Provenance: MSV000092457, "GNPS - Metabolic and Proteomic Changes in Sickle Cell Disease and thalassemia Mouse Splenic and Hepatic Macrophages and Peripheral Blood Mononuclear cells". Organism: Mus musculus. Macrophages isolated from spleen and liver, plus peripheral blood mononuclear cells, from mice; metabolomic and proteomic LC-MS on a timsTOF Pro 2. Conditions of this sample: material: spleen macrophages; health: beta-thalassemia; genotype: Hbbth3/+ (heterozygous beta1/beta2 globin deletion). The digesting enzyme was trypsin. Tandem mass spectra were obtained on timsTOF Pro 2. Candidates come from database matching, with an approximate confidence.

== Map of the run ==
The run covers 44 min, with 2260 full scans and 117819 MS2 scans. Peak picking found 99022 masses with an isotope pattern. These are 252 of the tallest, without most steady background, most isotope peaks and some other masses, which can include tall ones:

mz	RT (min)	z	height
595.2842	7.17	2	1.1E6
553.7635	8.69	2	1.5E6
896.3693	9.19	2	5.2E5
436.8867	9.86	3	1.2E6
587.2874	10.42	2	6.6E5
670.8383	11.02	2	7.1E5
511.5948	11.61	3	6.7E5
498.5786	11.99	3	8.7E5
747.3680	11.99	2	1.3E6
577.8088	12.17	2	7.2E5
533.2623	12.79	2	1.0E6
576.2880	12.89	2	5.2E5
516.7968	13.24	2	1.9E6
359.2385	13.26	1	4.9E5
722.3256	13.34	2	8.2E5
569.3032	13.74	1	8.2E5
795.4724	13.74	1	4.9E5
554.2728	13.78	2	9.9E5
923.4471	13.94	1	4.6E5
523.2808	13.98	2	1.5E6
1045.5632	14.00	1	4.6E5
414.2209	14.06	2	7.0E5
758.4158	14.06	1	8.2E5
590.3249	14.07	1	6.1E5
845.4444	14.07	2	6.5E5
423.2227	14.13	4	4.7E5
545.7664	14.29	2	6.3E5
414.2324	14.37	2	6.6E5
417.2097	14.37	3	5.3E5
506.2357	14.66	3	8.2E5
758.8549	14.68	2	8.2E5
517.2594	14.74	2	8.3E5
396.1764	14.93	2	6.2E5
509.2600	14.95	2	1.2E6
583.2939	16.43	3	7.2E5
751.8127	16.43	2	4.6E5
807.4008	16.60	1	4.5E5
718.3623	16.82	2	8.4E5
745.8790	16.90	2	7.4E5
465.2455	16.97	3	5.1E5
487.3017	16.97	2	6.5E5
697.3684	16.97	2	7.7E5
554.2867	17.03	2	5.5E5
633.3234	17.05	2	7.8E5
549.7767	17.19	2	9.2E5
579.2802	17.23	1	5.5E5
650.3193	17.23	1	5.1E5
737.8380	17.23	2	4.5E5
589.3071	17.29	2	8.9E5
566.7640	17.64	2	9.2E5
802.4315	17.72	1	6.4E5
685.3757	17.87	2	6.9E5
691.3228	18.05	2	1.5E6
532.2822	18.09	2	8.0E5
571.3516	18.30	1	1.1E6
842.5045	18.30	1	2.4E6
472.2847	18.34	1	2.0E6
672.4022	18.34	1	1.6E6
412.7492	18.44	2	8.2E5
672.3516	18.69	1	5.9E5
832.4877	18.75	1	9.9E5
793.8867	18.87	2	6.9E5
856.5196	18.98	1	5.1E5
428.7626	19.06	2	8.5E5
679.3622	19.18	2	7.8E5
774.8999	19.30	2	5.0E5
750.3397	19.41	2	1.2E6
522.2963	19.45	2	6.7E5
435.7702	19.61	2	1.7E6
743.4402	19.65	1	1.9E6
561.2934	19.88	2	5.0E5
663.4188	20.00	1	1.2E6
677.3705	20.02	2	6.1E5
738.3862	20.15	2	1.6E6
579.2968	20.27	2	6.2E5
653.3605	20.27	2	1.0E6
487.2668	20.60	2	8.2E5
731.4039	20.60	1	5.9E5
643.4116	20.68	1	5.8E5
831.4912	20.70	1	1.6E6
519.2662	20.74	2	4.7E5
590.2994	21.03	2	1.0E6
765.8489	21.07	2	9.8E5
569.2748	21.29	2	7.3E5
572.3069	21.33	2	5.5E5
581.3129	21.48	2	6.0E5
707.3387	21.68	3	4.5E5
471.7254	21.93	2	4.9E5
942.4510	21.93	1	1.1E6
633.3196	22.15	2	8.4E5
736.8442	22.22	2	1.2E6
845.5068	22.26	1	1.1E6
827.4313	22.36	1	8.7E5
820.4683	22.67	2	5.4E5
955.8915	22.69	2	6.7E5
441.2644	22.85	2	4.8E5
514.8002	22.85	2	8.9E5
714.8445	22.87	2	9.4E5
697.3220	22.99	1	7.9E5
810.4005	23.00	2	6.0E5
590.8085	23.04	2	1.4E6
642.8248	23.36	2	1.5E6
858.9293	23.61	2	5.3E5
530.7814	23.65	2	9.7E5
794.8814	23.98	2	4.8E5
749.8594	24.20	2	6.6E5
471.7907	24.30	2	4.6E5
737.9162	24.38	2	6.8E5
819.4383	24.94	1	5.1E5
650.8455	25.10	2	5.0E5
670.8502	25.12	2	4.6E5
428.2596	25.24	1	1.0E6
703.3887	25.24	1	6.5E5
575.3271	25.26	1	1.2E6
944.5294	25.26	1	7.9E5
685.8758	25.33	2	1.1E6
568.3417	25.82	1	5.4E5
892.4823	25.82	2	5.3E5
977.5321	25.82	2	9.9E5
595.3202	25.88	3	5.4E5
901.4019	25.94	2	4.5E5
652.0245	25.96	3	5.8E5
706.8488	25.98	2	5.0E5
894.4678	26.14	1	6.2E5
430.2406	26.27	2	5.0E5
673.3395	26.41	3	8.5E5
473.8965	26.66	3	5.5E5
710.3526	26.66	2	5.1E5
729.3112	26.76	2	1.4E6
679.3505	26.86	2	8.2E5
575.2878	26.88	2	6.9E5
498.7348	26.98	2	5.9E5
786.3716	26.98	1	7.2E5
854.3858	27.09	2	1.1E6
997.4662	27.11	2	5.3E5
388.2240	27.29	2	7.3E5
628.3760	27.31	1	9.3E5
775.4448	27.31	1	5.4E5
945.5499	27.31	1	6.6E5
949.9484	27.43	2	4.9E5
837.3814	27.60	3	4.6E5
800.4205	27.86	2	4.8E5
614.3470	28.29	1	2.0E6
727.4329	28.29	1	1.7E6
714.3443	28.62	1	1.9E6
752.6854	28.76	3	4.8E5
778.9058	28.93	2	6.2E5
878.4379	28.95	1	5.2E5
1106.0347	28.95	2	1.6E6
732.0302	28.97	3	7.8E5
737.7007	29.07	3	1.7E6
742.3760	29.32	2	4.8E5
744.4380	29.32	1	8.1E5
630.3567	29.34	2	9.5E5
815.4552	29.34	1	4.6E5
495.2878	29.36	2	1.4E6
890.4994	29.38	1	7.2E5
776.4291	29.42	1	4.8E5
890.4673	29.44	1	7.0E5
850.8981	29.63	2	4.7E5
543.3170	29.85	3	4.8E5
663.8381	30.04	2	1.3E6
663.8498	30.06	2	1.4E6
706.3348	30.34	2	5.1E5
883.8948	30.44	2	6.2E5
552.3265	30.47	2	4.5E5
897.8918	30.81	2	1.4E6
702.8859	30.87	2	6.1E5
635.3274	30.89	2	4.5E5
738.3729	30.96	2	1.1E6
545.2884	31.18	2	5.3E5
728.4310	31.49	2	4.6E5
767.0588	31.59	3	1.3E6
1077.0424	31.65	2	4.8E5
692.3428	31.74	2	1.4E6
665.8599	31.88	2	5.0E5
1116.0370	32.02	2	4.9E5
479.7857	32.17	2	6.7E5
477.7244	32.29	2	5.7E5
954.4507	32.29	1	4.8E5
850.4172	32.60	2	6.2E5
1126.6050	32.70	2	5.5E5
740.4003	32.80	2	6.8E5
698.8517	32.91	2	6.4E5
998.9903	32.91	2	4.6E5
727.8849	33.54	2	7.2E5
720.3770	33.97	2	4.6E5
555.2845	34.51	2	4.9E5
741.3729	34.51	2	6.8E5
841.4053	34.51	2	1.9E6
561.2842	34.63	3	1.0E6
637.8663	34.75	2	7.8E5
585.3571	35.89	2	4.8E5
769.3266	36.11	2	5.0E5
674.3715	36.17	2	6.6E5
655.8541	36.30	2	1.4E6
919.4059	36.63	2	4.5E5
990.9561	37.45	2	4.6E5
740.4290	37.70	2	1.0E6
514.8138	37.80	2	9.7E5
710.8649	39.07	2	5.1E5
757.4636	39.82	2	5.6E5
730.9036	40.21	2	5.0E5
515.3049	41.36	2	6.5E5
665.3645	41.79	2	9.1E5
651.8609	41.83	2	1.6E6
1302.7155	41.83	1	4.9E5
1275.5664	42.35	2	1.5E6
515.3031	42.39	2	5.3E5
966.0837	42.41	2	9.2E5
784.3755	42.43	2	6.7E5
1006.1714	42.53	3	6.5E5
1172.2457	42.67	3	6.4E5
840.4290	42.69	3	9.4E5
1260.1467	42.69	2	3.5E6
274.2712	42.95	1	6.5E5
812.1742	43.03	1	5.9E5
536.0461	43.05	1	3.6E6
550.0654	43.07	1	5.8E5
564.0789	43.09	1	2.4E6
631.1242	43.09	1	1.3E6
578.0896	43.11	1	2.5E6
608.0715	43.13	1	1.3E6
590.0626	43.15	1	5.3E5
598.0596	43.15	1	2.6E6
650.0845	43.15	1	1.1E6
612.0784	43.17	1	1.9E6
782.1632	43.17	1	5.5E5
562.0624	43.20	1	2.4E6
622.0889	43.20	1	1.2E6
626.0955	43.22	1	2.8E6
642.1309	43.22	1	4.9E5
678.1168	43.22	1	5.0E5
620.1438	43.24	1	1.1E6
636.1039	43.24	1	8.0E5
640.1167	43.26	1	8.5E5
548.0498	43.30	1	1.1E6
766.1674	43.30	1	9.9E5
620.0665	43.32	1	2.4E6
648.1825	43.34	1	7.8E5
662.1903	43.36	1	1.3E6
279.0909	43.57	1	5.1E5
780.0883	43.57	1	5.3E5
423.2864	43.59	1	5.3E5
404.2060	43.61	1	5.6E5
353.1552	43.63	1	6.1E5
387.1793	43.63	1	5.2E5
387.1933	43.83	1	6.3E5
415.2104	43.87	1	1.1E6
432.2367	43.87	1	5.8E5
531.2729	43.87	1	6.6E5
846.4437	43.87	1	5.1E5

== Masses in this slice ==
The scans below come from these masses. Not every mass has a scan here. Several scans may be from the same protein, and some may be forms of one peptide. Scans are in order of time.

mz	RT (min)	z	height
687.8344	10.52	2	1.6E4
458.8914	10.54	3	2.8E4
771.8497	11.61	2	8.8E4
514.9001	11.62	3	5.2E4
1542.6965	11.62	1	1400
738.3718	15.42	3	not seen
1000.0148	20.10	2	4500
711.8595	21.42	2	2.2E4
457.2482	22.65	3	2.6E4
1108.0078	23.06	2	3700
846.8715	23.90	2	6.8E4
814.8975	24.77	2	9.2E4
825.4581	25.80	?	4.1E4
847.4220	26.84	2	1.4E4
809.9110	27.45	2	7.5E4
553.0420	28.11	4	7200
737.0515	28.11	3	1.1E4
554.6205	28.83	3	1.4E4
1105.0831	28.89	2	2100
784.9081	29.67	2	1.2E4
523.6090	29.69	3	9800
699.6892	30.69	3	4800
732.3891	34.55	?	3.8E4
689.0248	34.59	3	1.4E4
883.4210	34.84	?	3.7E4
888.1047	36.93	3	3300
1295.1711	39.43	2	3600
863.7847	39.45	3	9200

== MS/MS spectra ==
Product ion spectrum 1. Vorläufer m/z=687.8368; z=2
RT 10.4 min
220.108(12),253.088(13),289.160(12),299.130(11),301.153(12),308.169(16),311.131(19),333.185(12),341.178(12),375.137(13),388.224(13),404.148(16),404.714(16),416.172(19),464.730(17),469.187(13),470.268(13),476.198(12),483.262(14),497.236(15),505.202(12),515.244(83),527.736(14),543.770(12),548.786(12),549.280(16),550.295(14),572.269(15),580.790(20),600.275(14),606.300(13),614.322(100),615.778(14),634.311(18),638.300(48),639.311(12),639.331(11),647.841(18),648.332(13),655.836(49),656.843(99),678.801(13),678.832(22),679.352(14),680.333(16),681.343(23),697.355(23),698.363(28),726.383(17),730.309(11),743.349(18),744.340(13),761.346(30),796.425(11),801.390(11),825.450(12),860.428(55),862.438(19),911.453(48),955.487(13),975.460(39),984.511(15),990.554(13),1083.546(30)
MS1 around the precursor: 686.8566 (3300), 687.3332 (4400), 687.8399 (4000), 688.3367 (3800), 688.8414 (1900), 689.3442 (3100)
Best hit: VDGKDVM[+15.9949]PEVNR, secure
Source protein: Glucose-6-phosphate isomerase (Gpi, P06745)
Labelled peaks:
- 289.160: y2
- 388.224: y3
- 497.236: b5-H2O
- 515.244: b5
- 543.770: b10²⁺
- 548.786: y10-CH4SO²⁺
- 572.269: y10-NH3²⁺
- 580.790: y10²⁺
- 606.300: y11-CH4SO²⁺
- 614.322: b6
- 638.300: y11²⁺
- 655.836: precursor-CH4SO²⁺
- 678.832: precursor-H2O²⁺
- 743.349: b7-H2O
- 744.340: y6-NH3
- 761.346: b7
- 796.425: y7-CH4SO
- 860.428: y7
- 911.453: y8-CH4SO
- 975.460: y8

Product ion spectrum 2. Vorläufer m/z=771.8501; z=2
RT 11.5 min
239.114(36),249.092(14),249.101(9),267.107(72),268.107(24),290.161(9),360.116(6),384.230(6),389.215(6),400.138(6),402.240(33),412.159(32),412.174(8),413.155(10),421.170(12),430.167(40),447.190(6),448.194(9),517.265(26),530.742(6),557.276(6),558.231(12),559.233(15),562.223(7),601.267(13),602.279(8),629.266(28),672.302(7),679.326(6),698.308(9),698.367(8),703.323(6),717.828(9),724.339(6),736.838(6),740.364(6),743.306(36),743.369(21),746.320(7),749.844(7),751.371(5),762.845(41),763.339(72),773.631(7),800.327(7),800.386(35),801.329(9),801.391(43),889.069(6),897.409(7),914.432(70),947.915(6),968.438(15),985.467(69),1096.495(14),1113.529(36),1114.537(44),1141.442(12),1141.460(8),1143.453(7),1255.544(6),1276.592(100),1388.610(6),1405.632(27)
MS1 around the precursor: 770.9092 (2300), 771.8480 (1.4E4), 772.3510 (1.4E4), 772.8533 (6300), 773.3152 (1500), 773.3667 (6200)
Best hit: HEYQANGPEDLNR, secure
Source protein: Destrin (Dstn, Q9R0P5)
Labelled peaks:
- 239.114: a2
- 249.101: b2-H2O
- 267.107: b2
- 402.240: y3
- 412.159: b3-H2O
- 421.170: internal-EYQ
- 430.167: b3
- 517.265: y4
- 557.276: y10²⁺
- 558.231: b4
- 562.223: b10-H2O²⁺
- 601.267: a5
- 629.266: b5
- 703.323: y12²⁺
- 743.306: b6
- 743.369: y6
- 762.845: precursor-H2O²⁺
- 763.339: precursor-NH3²⁺
- 800.327: b7
- 800.386: y7
- 897.409: y8-NH3
- 914.432: y8
- 968.438: y9-NH3
- 985.467: y9
- 1096.495: y10-NH3
- 1113.529: y10
- 1114.537: y10 M+1
- 1141.460: b10
- 1276.592: y11
- 1388.610: y12-NH3
- 1405.632: y12

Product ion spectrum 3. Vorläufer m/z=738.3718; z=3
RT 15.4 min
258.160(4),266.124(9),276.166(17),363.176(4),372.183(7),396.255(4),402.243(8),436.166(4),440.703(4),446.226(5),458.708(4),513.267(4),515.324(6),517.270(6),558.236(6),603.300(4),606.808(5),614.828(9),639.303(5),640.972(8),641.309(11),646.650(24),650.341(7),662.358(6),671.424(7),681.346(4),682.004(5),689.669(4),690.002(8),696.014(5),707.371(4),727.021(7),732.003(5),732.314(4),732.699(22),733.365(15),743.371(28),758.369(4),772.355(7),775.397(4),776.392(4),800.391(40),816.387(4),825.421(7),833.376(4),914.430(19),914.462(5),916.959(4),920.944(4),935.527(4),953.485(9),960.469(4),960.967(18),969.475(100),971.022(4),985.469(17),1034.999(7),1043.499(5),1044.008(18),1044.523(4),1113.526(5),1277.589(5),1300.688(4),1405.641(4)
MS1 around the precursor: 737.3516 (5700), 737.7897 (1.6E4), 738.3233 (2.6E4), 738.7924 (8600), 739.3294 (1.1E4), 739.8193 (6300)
Against scan 2, the neutral mass is about 670.41 Da heavier. Recurring here: scan 2's y3, y4, y6, y7, y8, y9, y10 and y12.
Best hit: KFPGIKHEYQANGPEDLNR, secure
Source protein: Destrin (Dstn, Q9R0P5)
Labelled peaks:
- 258.160: b2-H2O
- 276.166: b2
- 363.176: y6-H2O²⁺
- 372.183: y6²⁺
- 402.243: y3
- 517.270: y4
- 614.828: b10²⁺
- 646.650: y17³⁺
- 650.341: b11²⁺
- 662.358: internal-PGIKHE
- 671.424: b6
- 707.371: b12²⁺
- 732.699: precursor-NH3³⁺
- 743.371: y6
- 775.397: b14-H2O²⁺
- 800.391: y7
- 914.430: y8
- 920.944: y16²⁺
- 960.469: y17-H2O²⁺
- 960.967: y17-NH3²⁺
- 969.475: y17²⁺
- 985.469: y9
- 1113.526: y10
- 1405.641: y12

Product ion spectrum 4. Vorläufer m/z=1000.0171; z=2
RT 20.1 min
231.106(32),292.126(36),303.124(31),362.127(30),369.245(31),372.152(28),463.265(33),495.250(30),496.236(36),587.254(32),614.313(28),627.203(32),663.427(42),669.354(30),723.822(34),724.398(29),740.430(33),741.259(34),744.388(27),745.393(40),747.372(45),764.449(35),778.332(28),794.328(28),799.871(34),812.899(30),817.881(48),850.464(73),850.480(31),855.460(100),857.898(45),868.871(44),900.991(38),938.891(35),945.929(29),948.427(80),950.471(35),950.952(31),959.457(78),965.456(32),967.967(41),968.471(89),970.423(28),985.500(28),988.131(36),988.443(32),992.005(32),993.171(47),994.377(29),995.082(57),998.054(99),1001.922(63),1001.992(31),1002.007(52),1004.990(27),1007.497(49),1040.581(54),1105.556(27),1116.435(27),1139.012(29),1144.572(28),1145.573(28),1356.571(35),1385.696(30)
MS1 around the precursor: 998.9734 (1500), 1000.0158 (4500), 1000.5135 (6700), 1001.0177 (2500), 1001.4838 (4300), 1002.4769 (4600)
Best hit: SNTPIKVDGKDVMPEVNR, probable
Source protein: Glucose-6-phosphate isomerase (Gpi, P06745)
Labelled peaks:
- 303.124: b3
- 495.250: b5-H2O
- 496.236: b5-NH3
- 740.430: b7
- 855.460: b8
- 959.457: y8
- 1040.581: b10
- 1144.572: y10
- 1145.573: y10 M+1
- 1385.696: b13

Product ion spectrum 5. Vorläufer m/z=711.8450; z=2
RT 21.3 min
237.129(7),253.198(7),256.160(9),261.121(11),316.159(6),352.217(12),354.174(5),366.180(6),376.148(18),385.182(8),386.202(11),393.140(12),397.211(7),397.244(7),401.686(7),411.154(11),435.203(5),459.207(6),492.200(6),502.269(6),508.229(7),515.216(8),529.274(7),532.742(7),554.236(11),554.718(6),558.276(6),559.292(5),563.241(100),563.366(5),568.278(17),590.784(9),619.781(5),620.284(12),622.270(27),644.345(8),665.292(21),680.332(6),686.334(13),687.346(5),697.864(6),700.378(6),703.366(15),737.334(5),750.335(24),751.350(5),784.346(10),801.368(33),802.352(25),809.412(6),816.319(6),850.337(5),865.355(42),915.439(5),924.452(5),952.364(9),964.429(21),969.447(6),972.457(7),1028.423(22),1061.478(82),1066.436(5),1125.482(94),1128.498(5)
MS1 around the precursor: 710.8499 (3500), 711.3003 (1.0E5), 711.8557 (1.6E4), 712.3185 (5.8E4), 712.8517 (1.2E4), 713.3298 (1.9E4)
Best hit: ALLPYDQYM[+15.9949]HR, probable
Source protein: Glucose-6-phosphate isomerase (Gpi, P06745)
Labelled peaks:
- 376.148: internal-PYD
- 459.207: y3
- 554.236: y8-H2O²⁺
- 558.276: y4-CH4SO
- 563.241: y8²⁺
- 619.781: y9²⁺
- 622.270: y4
- 686.334: y5-CH4SO
- 750.335: y5
- 865.355: y6
- 964.429: y7-CH4SO
- 1028.423: y7
- 1061.478: y8-CH4SO
- 1125.482: y8

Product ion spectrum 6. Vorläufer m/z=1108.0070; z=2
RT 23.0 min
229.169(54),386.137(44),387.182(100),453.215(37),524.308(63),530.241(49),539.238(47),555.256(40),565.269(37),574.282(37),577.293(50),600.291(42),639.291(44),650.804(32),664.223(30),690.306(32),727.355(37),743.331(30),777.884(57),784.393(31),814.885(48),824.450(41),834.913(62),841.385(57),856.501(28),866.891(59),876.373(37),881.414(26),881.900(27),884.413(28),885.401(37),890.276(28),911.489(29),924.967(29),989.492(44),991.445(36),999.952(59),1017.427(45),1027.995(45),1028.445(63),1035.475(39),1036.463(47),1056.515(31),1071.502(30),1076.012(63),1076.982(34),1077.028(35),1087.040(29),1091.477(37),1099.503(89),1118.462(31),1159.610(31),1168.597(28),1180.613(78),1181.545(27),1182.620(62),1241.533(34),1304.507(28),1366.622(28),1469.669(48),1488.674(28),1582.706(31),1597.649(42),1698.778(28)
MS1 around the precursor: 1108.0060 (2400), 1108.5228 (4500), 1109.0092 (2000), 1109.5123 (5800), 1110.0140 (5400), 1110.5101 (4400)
Best hit: unknown

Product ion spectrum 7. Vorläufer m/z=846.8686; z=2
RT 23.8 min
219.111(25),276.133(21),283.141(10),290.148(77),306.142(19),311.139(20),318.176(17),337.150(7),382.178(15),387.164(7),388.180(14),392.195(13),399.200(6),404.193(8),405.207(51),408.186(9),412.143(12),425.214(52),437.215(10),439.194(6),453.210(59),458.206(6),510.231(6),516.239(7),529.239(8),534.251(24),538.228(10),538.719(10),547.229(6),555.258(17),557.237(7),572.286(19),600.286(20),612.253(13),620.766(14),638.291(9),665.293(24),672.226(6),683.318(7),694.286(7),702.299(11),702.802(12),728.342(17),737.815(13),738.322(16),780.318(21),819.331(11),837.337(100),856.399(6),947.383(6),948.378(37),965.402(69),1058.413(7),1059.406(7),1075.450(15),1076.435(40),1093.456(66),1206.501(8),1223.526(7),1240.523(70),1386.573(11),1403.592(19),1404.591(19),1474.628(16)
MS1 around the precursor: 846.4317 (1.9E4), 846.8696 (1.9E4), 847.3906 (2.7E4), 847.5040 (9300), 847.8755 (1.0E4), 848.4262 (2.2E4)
Best hit: FAAYFQQGDMESNGK, secure
Source protein: Glucose-6-phosphate isomerase (Gpi, P06745)
Labelled peaks:
- 219.111: b2
- 276.133: internal-FQ
- 290.148: b3
- 311.139: internal-YF
- 318.176: y3
- 382.178: internal-AYF
- 388.180: y4-NH3
- 404.193: internal-FQQ
- 405.207: y4
- 425.214: a4
- 439.194: internal-YFQ
- 453.210: b4
- 510.231: internal-AYFQ
- 516.239: y5-H2O
- 534.251: y5
- 538.228: y10-H2O²⁺
- 538.719: y10-NH3²⁺
- 547.229: y10²⁺
- 572.286: a5
- 600.286: b5
- 612.253: y11-NH3²⁺
- 620.766: y11²⁺
- 665.293: y6
- 702.299: y12²⁺
- 702.802: y12²⁺ M+1
- 728.342: b6
- 737.815: y13²⁺
- 738.322: y13²⁺ M+1
- 780.318: y7
- 819.331: y8-H2O
- 837.337: y8
- 856.399: b7
- 947.383: y9-H2O
- 948.378: y9-NH3
- 965.402: y9
- 1075.450: y10-H2O
- 1076.435: y10-NH3
- 1093.456: y10
- 1240.523: y11
- 1386.573: y12-NH3
- 1403.592: y12
- 1404.591: y12 M+1
- 1474.628: y13

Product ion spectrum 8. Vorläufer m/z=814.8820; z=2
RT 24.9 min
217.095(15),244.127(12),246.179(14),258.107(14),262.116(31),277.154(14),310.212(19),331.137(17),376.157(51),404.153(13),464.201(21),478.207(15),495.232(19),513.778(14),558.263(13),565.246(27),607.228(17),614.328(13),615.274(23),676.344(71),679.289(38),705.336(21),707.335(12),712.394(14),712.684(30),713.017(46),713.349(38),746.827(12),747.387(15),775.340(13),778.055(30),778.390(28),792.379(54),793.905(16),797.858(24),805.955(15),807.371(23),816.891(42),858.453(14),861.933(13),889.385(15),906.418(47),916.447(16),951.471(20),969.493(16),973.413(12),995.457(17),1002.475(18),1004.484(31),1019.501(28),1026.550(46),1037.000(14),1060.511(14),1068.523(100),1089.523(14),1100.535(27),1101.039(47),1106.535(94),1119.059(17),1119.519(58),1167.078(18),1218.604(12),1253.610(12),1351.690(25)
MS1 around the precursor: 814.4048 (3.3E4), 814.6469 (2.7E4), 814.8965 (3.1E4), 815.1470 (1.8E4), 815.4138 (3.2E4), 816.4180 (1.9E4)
Best hit: FNNFSLNLNTNHGH, secure
Source protein: Glucose-6-phosphate isomerase (Gpi, P06745)
Labelled peaks:
- 262.116: b2
- 376.157: b3
- 464.201: y4
- 565.246: y5
- 679.289: y6
- 705.336: b6-H2O
- 775.340: y7-NH3
- 792.379: y7
- 889.385: y8-NH3
- 906.418: y8
- 1002.475: y9-NH3
- 1019.501: y9
- 1089.523: y10-NH3
- 1106.535: y10
- 1253.610: y11

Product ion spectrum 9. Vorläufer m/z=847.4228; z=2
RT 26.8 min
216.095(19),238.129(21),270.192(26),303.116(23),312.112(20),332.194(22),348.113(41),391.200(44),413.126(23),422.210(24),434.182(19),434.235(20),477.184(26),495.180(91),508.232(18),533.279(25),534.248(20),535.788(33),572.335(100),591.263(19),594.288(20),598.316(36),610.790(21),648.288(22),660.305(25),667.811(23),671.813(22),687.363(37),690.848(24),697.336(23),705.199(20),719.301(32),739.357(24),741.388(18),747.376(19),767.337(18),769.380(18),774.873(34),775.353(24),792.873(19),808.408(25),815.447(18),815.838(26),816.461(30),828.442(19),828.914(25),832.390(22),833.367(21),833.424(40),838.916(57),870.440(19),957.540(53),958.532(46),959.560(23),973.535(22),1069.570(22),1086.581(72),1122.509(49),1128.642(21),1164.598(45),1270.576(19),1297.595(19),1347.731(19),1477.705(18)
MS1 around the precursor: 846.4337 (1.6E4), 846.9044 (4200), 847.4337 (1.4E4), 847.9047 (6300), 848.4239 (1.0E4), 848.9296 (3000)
Best hit: EW[+31.9898]FLEAAKDPSAVAK, probable
Source protein: Glucose-6-phosphate isomerase (Gpi, P06745)
Labelled peaks:
- 348.113: b2
- 477.184: b3-H2O
- 495.180: b3
- 572.335: y6
- 687.363: y7
- 719.301: b5-H2O
- 815.447: y8
- 838.916: precursor-NH3²⁺
- 957.540: y10
- 1069.570: y11-NH3
- 1086.581: y11
- 1122.509: b9

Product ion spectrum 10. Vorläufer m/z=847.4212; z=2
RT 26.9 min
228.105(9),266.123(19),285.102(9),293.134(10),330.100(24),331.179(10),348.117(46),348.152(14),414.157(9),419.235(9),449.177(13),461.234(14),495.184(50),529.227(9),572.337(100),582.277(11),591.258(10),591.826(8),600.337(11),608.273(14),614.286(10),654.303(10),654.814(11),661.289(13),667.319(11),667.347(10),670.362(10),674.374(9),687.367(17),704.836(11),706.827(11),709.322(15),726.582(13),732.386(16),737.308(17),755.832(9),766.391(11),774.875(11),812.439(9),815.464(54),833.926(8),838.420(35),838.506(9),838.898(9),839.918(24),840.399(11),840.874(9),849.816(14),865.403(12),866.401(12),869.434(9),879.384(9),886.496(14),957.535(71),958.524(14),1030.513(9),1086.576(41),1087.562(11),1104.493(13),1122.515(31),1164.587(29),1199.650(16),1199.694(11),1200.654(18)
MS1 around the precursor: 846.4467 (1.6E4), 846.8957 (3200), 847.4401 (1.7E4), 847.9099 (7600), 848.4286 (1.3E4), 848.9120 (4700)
Same precursor as scan 9 and at about the same time. Recurring here: scan 9's b2, b3, b9, y6, y7, y8, y10 and y11.
Best hit: EW[+31.9898]FLEAAKDPSAVAK, probable
Source protein: Glucose-6-phosphate isomerase (Gpi, P06745)
Labelled peaks:
- 348.117: b2
- 495.184: b3
- 572.337: y6
- 591.826: y12-NH3²⁺
- 600.337: y12²⁺
- 608.273: b4
- 687.367: y7
- 709.322: a5
- 737.308: b5
- 815.464: y8
- 838.420: precursor-H2O²⁺
- 838.898: precursor-NH3²⁺
- 879.384: b7
- 886.496: y9
- 957.535: y10
- 1086.576: y11
- 1104.493: b9-H2O
- 1122.515: b9
- 1199.650: y12
- 1200.654: y12 M+1

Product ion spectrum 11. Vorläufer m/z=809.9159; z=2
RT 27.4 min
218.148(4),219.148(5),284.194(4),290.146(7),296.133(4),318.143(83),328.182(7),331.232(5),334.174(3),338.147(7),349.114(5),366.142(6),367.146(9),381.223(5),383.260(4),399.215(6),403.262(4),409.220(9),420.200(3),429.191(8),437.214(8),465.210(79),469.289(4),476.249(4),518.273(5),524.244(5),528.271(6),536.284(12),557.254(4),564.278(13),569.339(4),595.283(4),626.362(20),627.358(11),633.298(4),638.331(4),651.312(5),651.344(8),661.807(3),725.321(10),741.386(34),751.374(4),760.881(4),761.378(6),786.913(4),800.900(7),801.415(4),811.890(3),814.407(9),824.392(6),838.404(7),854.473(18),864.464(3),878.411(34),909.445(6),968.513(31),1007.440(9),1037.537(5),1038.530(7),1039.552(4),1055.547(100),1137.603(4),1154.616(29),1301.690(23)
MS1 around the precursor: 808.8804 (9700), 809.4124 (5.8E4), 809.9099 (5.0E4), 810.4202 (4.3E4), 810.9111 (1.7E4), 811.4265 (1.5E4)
Best hit: VW[+31.9898]FVSNIDGTHIAK, probable
Source protein: Glucose-6-phosphate isomerase (Gpi, P06745)
Labelled peaks:
- 218.148: y2
- 290.146: a2
- 296.133: internal-GTH
- 318.143: b2
- 331.232: y3
- 334.174: internal-FVS
- 338.147: internal-W[+31.9898]F-CO
- 366.142: internal-W[+31.9898]F
- 409.220: internal-GTHI
- 437.214: a3
- 465.210: b3
- 476.249: y9-NH3²⁺
- 528.271: y10²⁺
- 536.284: a4
- 564.278: b4
- 569.339: y5
- 626.362: y6
- 633.298: b5-H2O
- 651.312: b5
- 651.344: y12²⁺
- 741.386: y7
- 751.374: y13-H2O²⁺
- 800.900: precursor-H2O²⁺
- 854.473: y8
- 968.513: y9
- 1037.537: y10-H2O
- 1038.530: y10-NH3
- 1055.547: y10
- 1137.603: y11-NH3
- 1154.616: y11
- 1301.690: y12

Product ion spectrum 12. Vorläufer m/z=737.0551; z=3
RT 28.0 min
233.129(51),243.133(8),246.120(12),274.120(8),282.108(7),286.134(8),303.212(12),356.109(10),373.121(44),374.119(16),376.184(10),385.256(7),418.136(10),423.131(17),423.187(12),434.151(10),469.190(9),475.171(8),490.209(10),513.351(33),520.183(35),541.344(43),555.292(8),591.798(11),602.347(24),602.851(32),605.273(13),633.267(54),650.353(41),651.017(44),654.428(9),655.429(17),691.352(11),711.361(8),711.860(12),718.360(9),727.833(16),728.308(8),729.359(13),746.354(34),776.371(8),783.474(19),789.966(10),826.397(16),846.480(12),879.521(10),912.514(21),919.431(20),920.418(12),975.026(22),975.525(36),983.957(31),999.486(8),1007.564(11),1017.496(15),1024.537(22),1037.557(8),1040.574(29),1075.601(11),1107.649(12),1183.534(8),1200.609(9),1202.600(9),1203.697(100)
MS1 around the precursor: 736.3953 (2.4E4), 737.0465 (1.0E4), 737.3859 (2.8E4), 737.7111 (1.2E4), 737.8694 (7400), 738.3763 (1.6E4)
Best hit: M[+15.9949]IPC[+57.0215]DFLIPVQTQHPIRK, probable
Source protein: Glucose-6-phosphate isomerase (Gpi, P06745)
Labelled peaks:
- 233.129: a2
- 303.212: y2
- 373.121: internal-PC[+57.0215]D
- 376.184: internal-DFL
- 423.131: internal-C[+57.0215]DF
- 513.351: y4
- 520.183: internal-PC[+57.0215]DF
- 602.347: y10²⁺
- 602.851: y10²⁺ M+1
- 633.267: internal-PC[+57.0215]DFL
- 650.353: y16³⁺
- 691.352: internal-PVQTQH
- 746.354: internal-PC[+57.0215]DFLI
- 846.480: y14²⁺
- 879.521: y7
- 975.026: y16²⁺
- 975.525: y16²⁺ M+1
- 1007.564: y8
- 1202.600: b10
- 1203.697: y10
Likely co-fragmented peptide: SWC[+57.0215]QEELPVAVR (2+), giving b2 274.120, b3 434.151, y5 541.344, y6 654.428, y7 783.474, y8 912.514, y9 1040.574, y10 1200.609

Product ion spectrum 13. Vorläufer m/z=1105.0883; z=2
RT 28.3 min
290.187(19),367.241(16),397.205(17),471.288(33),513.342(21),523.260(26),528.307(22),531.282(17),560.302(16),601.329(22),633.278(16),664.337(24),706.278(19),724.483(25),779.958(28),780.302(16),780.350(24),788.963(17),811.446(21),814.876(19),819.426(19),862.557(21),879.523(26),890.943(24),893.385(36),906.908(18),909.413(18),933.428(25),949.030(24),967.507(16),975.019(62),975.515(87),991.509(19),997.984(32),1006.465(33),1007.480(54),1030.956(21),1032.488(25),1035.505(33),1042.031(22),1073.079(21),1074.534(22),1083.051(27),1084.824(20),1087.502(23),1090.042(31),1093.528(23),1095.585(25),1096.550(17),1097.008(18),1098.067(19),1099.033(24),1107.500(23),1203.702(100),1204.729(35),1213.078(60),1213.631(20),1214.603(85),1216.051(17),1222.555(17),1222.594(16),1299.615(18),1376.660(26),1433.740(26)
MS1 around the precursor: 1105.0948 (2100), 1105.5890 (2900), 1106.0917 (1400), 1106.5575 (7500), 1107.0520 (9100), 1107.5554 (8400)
Same neutral mass as scan 12, at another charge and at about the same time. Recurring here: that scan's y4, y7, y10 and y16²⁺.
Best hit: M[+15.9949]IPC[+57.0215]DFLIPVQTQHPIRK, probable
Source protein: Glucose-6-phosphate isomerase (Gpi, P06745)
Labelled peaks:
- 367.241: internal-PIR
- 513.342: y4
- 779.958: y13-H2O²⁺
- 780.302: b6
- 788.963: y13²⁺
- 879.523: y7
- 893.385: b7
- 975.019: y16²⁺
- 975.515: y16²⁺ M+1
- 1006.465: b8
- 1073.079: precursor-CH4SO²⁺
- 1096.550: precursor-NH3²⁺
- 1203.702: y10

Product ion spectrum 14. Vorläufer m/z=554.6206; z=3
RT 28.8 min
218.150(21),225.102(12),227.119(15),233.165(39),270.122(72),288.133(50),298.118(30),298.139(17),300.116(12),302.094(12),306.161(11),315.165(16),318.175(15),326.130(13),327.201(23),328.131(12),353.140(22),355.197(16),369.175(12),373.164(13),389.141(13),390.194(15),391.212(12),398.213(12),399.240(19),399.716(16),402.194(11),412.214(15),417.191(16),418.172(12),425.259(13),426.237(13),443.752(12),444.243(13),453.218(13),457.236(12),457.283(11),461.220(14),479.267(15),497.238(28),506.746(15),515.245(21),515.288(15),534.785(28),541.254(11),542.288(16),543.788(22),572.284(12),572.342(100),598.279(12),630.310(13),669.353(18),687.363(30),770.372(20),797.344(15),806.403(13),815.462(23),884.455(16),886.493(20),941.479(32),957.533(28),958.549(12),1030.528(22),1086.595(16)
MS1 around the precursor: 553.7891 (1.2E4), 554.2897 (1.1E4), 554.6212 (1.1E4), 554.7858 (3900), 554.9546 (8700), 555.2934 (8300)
Relative to scan 10, the neutral mass is about 31.99 Da lighter. Shared peaks include that scan's y6, y7, y8, y9, y10 and y11.
Best hit: EWFLEAAKDPSAVAK, secure
Source protein: Glucose-6-phosphate isomerase (Gpi, P06745)
Labelled peaks:
- 218.150: y2
- 288.133: a2
- 298.118: b2-H2O
- 300.116: internal-DPS
- 315.165: internal-AKD
- 355.197: internal-PSAV
- 399.716: y8-NH3²⁺
- 412.214: internal-AKDP
- 443.752: y9²⁺
- 457.283: y5-H2O
- 479.267: y10²⁺
- 534.785: y11-H2O²⁺
- 543.788: y11²⁺
- 572.342: y6
- 669.353: y7-H2O
- 687.363: y7
- 815.462: y8
- 886.493: y9
- 957.533: y10
- 1086.595: y11

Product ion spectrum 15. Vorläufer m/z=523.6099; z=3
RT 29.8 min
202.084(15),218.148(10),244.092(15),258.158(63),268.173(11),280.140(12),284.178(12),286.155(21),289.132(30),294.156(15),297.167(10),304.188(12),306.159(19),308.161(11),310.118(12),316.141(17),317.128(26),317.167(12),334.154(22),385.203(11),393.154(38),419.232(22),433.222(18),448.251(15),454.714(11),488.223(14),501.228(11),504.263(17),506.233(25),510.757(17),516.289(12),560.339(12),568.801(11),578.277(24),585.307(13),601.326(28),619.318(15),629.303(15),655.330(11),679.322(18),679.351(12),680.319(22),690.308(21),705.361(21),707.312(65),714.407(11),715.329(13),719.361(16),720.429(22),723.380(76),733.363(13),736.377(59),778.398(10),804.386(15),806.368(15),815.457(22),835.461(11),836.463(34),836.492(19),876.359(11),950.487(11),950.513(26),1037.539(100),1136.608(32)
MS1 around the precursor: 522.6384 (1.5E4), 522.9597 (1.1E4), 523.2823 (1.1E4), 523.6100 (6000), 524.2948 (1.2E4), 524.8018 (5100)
Best hit: VWFVSNIDGT[-18.0106]HIAK, uncertain or VWFVSNID[-18.0106]GTHIAK, uncertain
Source protein: Glucose-6-phosphate isomerase (Gpi, P06745)
Labelled peaks for the leading candidate:
- 218.148: y2
- 258.158: a2
- 286.155: b2
- 393.154: internal-DGT[-18.0106]H
- 433.222: b3
- 510.757: y10-NH3²⁺
- 568.801: y11²⁺
- 619.318: b5
- 705.361: y7-H2O
- 723.380: y7
- 733.363: b6
- 836.463: y8
- 950.513: y9
- 1037.539: y10
- 1136.608: y11

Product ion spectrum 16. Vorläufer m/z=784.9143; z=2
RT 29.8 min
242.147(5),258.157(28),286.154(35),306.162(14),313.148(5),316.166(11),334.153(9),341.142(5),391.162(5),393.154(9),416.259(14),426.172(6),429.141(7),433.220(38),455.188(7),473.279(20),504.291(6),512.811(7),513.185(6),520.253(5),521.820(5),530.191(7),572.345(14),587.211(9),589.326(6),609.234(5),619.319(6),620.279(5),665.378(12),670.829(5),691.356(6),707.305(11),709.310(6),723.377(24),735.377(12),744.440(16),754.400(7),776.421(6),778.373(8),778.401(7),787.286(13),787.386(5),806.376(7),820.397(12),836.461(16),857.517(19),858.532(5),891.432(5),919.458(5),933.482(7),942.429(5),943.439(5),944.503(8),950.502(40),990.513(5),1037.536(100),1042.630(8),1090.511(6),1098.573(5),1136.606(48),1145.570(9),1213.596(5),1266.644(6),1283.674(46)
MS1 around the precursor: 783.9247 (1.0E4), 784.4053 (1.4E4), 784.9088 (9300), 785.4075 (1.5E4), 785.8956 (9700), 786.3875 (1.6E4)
Best hit: VWFVSNIDGT[-18.0106]HIAK, uncertain or VWFVSNID[-18.0106]GTHIAK, outside chance
Source protein: Glucose-6-phosphate isomerase (Gpi, P06745), if the peptide is right
Labelled peaks for the leading candidate:
- 258.157: a2
- 286.154: b2
- 306.162: internal-WF-CO
- 334.153: internal-WF
- 433.220: b3
- 520.253: internal-WFVS
- 619.319: b5
- 723.377: y7
- 735.377: y13²⁺
- 836.461: y8
- 933.482: y9-NH3
- 950.502: y9
- 1037.536: y10
- 1136.606: y11
- 1266.644: y12-NH3
- 1283.674: y12

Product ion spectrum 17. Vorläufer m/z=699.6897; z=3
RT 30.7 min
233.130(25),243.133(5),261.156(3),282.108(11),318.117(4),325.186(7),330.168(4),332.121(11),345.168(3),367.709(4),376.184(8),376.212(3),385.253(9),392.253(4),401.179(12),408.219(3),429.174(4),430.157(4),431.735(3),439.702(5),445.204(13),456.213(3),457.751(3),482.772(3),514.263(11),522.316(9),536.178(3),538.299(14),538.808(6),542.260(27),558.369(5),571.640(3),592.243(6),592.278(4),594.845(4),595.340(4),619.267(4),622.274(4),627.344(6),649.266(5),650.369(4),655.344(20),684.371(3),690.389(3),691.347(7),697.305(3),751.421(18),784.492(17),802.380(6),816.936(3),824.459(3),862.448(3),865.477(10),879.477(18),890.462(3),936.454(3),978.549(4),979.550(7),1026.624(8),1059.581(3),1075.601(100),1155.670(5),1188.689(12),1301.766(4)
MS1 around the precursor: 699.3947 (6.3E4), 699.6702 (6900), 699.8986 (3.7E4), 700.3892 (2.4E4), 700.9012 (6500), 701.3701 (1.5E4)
Best hit: M[+15.9949]IP[+15.9949]C[+57.0215]DFLIPVQTQHPIR, favoured
Source protein: Glucose-6-phosphate isomerase (Gpi, P06745), if the peptide is right
Labelled peaks:
- 233.130: a2
- 325.186: internal-PVQ
- 376.184: internal-DFL
- 376.212: y6²⁺
- 385.253: y3
- 431.735: y7-NH3²⁺
- 522.316: y4
- 536.178: internal-P[+15.9949]C[+57.0215]DF
- 538.299: y9²⁺
- 594.845: y10²⁺
- 649.266: internal-P[+15.9949]C[+57.0215]DFL
- 650.369: y5
- 691.347: internal-PVQTQH
- 751.421: y6
- 862.448: y14²⁺
- 879.477: y7
- 978.549: y8
- 1075.601: y9
- 1188.689: y10
- 1301.766: y11

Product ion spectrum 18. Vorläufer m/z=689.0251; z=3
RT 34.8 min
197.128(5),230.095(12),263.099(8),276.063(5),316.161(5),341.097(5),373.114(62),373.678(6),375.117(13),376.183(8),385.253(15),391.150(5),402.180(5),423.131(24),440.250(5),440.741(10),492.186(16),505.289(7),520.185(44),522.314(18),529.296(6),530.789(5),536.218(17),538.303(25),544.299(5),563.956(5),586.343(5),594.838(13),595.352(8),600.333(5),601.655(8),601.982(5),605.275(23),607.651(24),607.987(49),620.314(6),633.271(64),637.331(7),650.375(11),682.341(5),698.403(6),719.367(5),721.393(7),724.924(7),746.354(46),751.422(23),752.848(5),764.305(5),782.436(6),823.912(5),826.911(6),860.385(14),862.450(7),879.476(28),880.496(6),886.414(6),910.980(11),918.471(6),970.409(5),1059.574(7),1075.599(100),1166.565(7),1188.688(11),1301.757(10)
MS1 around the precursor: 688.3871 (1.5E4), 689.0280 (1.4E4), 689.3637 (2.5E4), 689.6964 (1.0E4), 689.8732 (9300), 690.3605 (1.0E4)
Best hit: MIPC[+57.0215]DFLIPVQTQHPIR, secure
Source protein: Glucose-6-phosphate isomerase (Gpi, P06745)
Labelled peaks:
- 373.114: internal-PC[+57.0215]D
- 385.253: y3
- 423.131: internal-C[+57.0215]DF
- 440.250: y7²⁺
- 505.289: y4-NH3
- 520.185: internal-PC[+57.0215]DF
- 522.314: y4
- 529.296: y9-H2O²⁺
- 536.218: internal-C[+57.0215]DFL
- 538.303: y9²⁺
- 586.343: y10-NH3²⁺
- 594.838: y10²⁺
- 607.651: y15³⁺
- 607.987: y15³⁺ M+1
- 633.271: internal-PC[+57.0215]DFL
- 650.375: y5
- 724.924: y12²⁺
- 746.354: internal-PC[+57.0215]DFLI
- 751.422: y6
- 764.305: b6
- 782.436: y13²⁺
- 862.450: y14²⁺
- 879.476: y7
- 910.980: y15²⁺
- 1075.599: y9
- 1188.688: y10
- 1301.757: y11

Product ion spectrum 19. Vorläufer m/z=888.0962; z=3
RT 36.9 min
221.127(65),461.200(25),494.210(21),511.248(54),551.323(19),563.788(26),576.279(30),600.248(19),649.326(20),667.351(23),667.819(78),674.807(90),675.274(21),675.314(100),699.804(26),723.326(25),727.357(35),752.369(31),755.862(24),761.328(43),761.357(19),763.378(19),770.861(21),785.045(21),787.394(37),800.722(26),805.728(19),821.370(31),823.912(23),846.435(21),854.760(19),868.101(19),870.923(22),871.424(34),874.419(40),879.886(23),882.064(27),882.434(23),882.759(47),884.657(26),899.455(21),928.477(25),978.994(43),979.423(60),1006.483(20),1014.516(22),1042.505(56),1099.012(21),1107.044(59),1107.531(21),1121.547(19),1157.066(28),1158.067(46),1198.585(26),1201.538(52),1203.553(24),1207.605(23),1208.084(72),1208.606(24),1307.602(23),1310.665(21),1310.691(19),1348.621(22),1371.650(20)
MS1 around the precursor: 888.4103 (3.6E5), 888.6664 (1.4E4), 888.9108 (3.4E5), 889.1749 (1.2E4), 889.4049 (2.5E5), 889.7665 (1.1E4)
Best hit: none found

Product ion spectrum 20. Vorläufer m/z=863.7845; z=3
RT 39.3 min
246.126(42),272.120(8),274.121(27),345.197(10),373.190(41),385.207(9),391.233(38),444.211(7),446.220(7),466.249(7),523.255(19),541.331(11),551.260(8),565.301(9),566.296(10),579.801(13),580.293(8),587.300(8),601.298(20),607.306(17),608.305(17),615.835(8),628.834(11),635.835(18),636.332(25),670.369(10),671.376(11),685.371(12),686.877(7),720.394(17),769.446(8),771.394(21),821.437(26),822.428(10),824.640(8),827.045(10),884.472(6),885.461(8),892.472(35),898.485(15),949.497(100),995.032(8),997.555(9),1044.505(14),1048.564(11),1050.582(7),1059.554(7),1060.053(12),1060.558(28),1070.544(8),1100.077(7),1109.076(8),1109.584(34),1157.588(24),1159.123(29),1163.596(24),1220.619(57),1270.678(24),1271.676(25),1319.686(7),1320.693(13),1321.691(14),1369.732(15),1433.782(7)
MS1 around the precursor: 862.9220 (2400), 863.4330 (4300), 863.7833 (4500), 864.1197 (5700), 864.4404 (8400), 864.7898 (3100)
Best hit: C[+57.0215]IVVEEGKEILVGDVGATITDPFK, secure
Source protein: Destrin (Dstn, Q9R0P5)
Labelled peaks:
- 246.126: a2
- 274.121: b2
- 345.197: a3
- 373.190: b3
- 385.207: internal-LVGD
- 391.233: y3
- 444.211: internal-EEGK
- 466.249: y9-H2O²⁺
- 601.298: b5
- 607.306: y5
- 635.835: b11²⁺
- 636.332: b11²⁺ M+1
- 685.371: b12²⁺
- 720.394: y6
- 771.394: b14²⁺
- 821.437: y7
- 892.472: y8
- 949.497: y9
- 995.032: y19²⁺
- 1044.505: b9
- 1048.564: y10
- 1059.554: y20²⁺
- 1060.053: y20²⁺ M+1
- 1060.558: y20²⁺ M+2
- 1100.077: b21²⁺
- 1109.076: y21²⁺
- 1157.588: b10
- 1163.596: y11
- 1220.619: y12
- 1270.678: b11
- 1271.676: b11 M+1
- 1319.686: y13
- 1369.732: b12

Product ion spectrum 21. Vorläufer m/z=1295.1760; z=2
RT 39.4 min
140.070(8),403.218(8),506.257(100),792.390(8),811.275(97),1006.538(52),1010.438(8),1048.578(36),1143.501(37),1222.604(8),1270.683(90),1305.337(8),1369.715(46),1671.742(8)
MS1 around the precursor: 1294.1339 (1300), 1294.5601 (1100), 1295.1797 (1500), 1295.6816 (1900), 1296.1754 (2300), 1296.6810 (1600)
Same neutral mass as scan 20, in a different charge state and at about the same time. The peaks in common include scan 20's b11, b12 and y10.
Best hit: C[+57.0215]IVVEEGKEILVGDVGATITDPFK, uncertain
Source protein: Destrin (Dstn, Q9R0P5), if the peptide is right
Labelled peaks:
- 506.257: y4
- 1048.578: y10
- 1270.683: b11
- 1369.715: b12

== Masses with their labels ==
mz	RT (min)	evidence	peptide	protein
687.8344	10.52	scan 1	VDGKDVM[+15.9949]PEVNR	Gpi
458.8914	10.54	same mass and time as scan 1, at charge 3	VDGKDVM[+15.9949]PEVNR	Gpi
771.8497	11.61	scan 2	HEYQANGPEDLNR	Dstn
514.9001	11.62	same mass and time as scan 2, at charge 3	HEYQANGPEDLNR	Dstn
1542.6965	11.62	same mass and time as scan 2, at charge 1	HEYQANGPEDLNR	Dstn
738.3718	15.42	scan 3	KFPGIKHEYQANGPEDLNR	Dstn
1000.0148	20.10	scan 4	SNTPIKVDGKDVMPEVNR	Gpi
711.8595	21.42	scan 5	ALLPYDQYM[+15.9949]HR	Gpi
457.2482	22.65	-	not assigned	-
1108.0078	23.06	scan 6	not assigned	-
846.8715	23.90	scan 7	FAAYFQQGDMESNGK	Gpi
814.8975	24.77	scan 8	FNNFSLNLNTNHGH	Gpi
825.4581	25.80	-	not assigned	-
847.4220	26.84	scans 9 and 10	EW[+31.9898]FLEAAKDPSAVAK	Gpi
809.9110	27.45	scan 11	VW[+31.9898]FVSNIDGTHIAK	Gpi
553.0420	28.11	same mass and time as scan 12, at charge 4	M[+15.9949]IPC[+57.0215]DFLIPVQTQHPIRK	Gpi
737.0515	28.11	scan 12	M[+15.9949]IPC[+57.0215]DFLIPVQTQHPIRK	Gpi
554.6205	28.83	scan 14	EWFLEAAKDPSAVAK	Gpi
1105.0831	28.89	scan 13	M[+15.9949]IPC[+57.0215]DFLIPVQTQHPIRK	Gpi
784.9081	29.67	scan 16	VWFVSNIDGT[-18.0106]HIAK (only a guess)	Gpi, if the peptide is right
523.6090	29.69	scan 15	VWFVSNIDGT[-18.0106]HIAK (site uncertain)	Gpi
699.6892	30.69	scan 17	M[+15.9949]IP[+15.9949]C[+57.0215]DFLIPVQTQHPIR (uncertain)	Gpi, if the peptide is right
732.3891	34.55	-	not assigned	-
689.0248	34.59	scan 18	MIPC[+57.0215]DFLIPVQTQHPIR	Gpi
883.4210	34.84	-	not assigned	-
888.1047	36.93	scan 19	not assigned	-
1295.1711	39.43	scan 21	C[+57.0215]IVVEEGKEILVGDVGATITDPFK (uncertain)	Dstn, if the peptide is right
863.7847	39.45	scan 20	C[+57.0215]IVVEEGKEILVGDVGATITDPFK	Dstn

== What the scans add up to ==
- Scans 1, 4, 5, 7, 8, 9, 10, 11, 12, 13, 14, 15 and 18: 9 peptides of Glucose-6-phosphate isomerase (Gpi, P06745). These scans cover residues 37-50, 107-124, 181-194, 227-241, 337-362 and 401-418 of its 558 residues. Scans 16 and 17 may belong here too.
- Scans 2, 3 and 20: 3 peptides of Destrin (Dstn, Q9R0P5). These scans cover residues 46-69 and 127-145 of its 165 residues. Scan 21 may belong here too.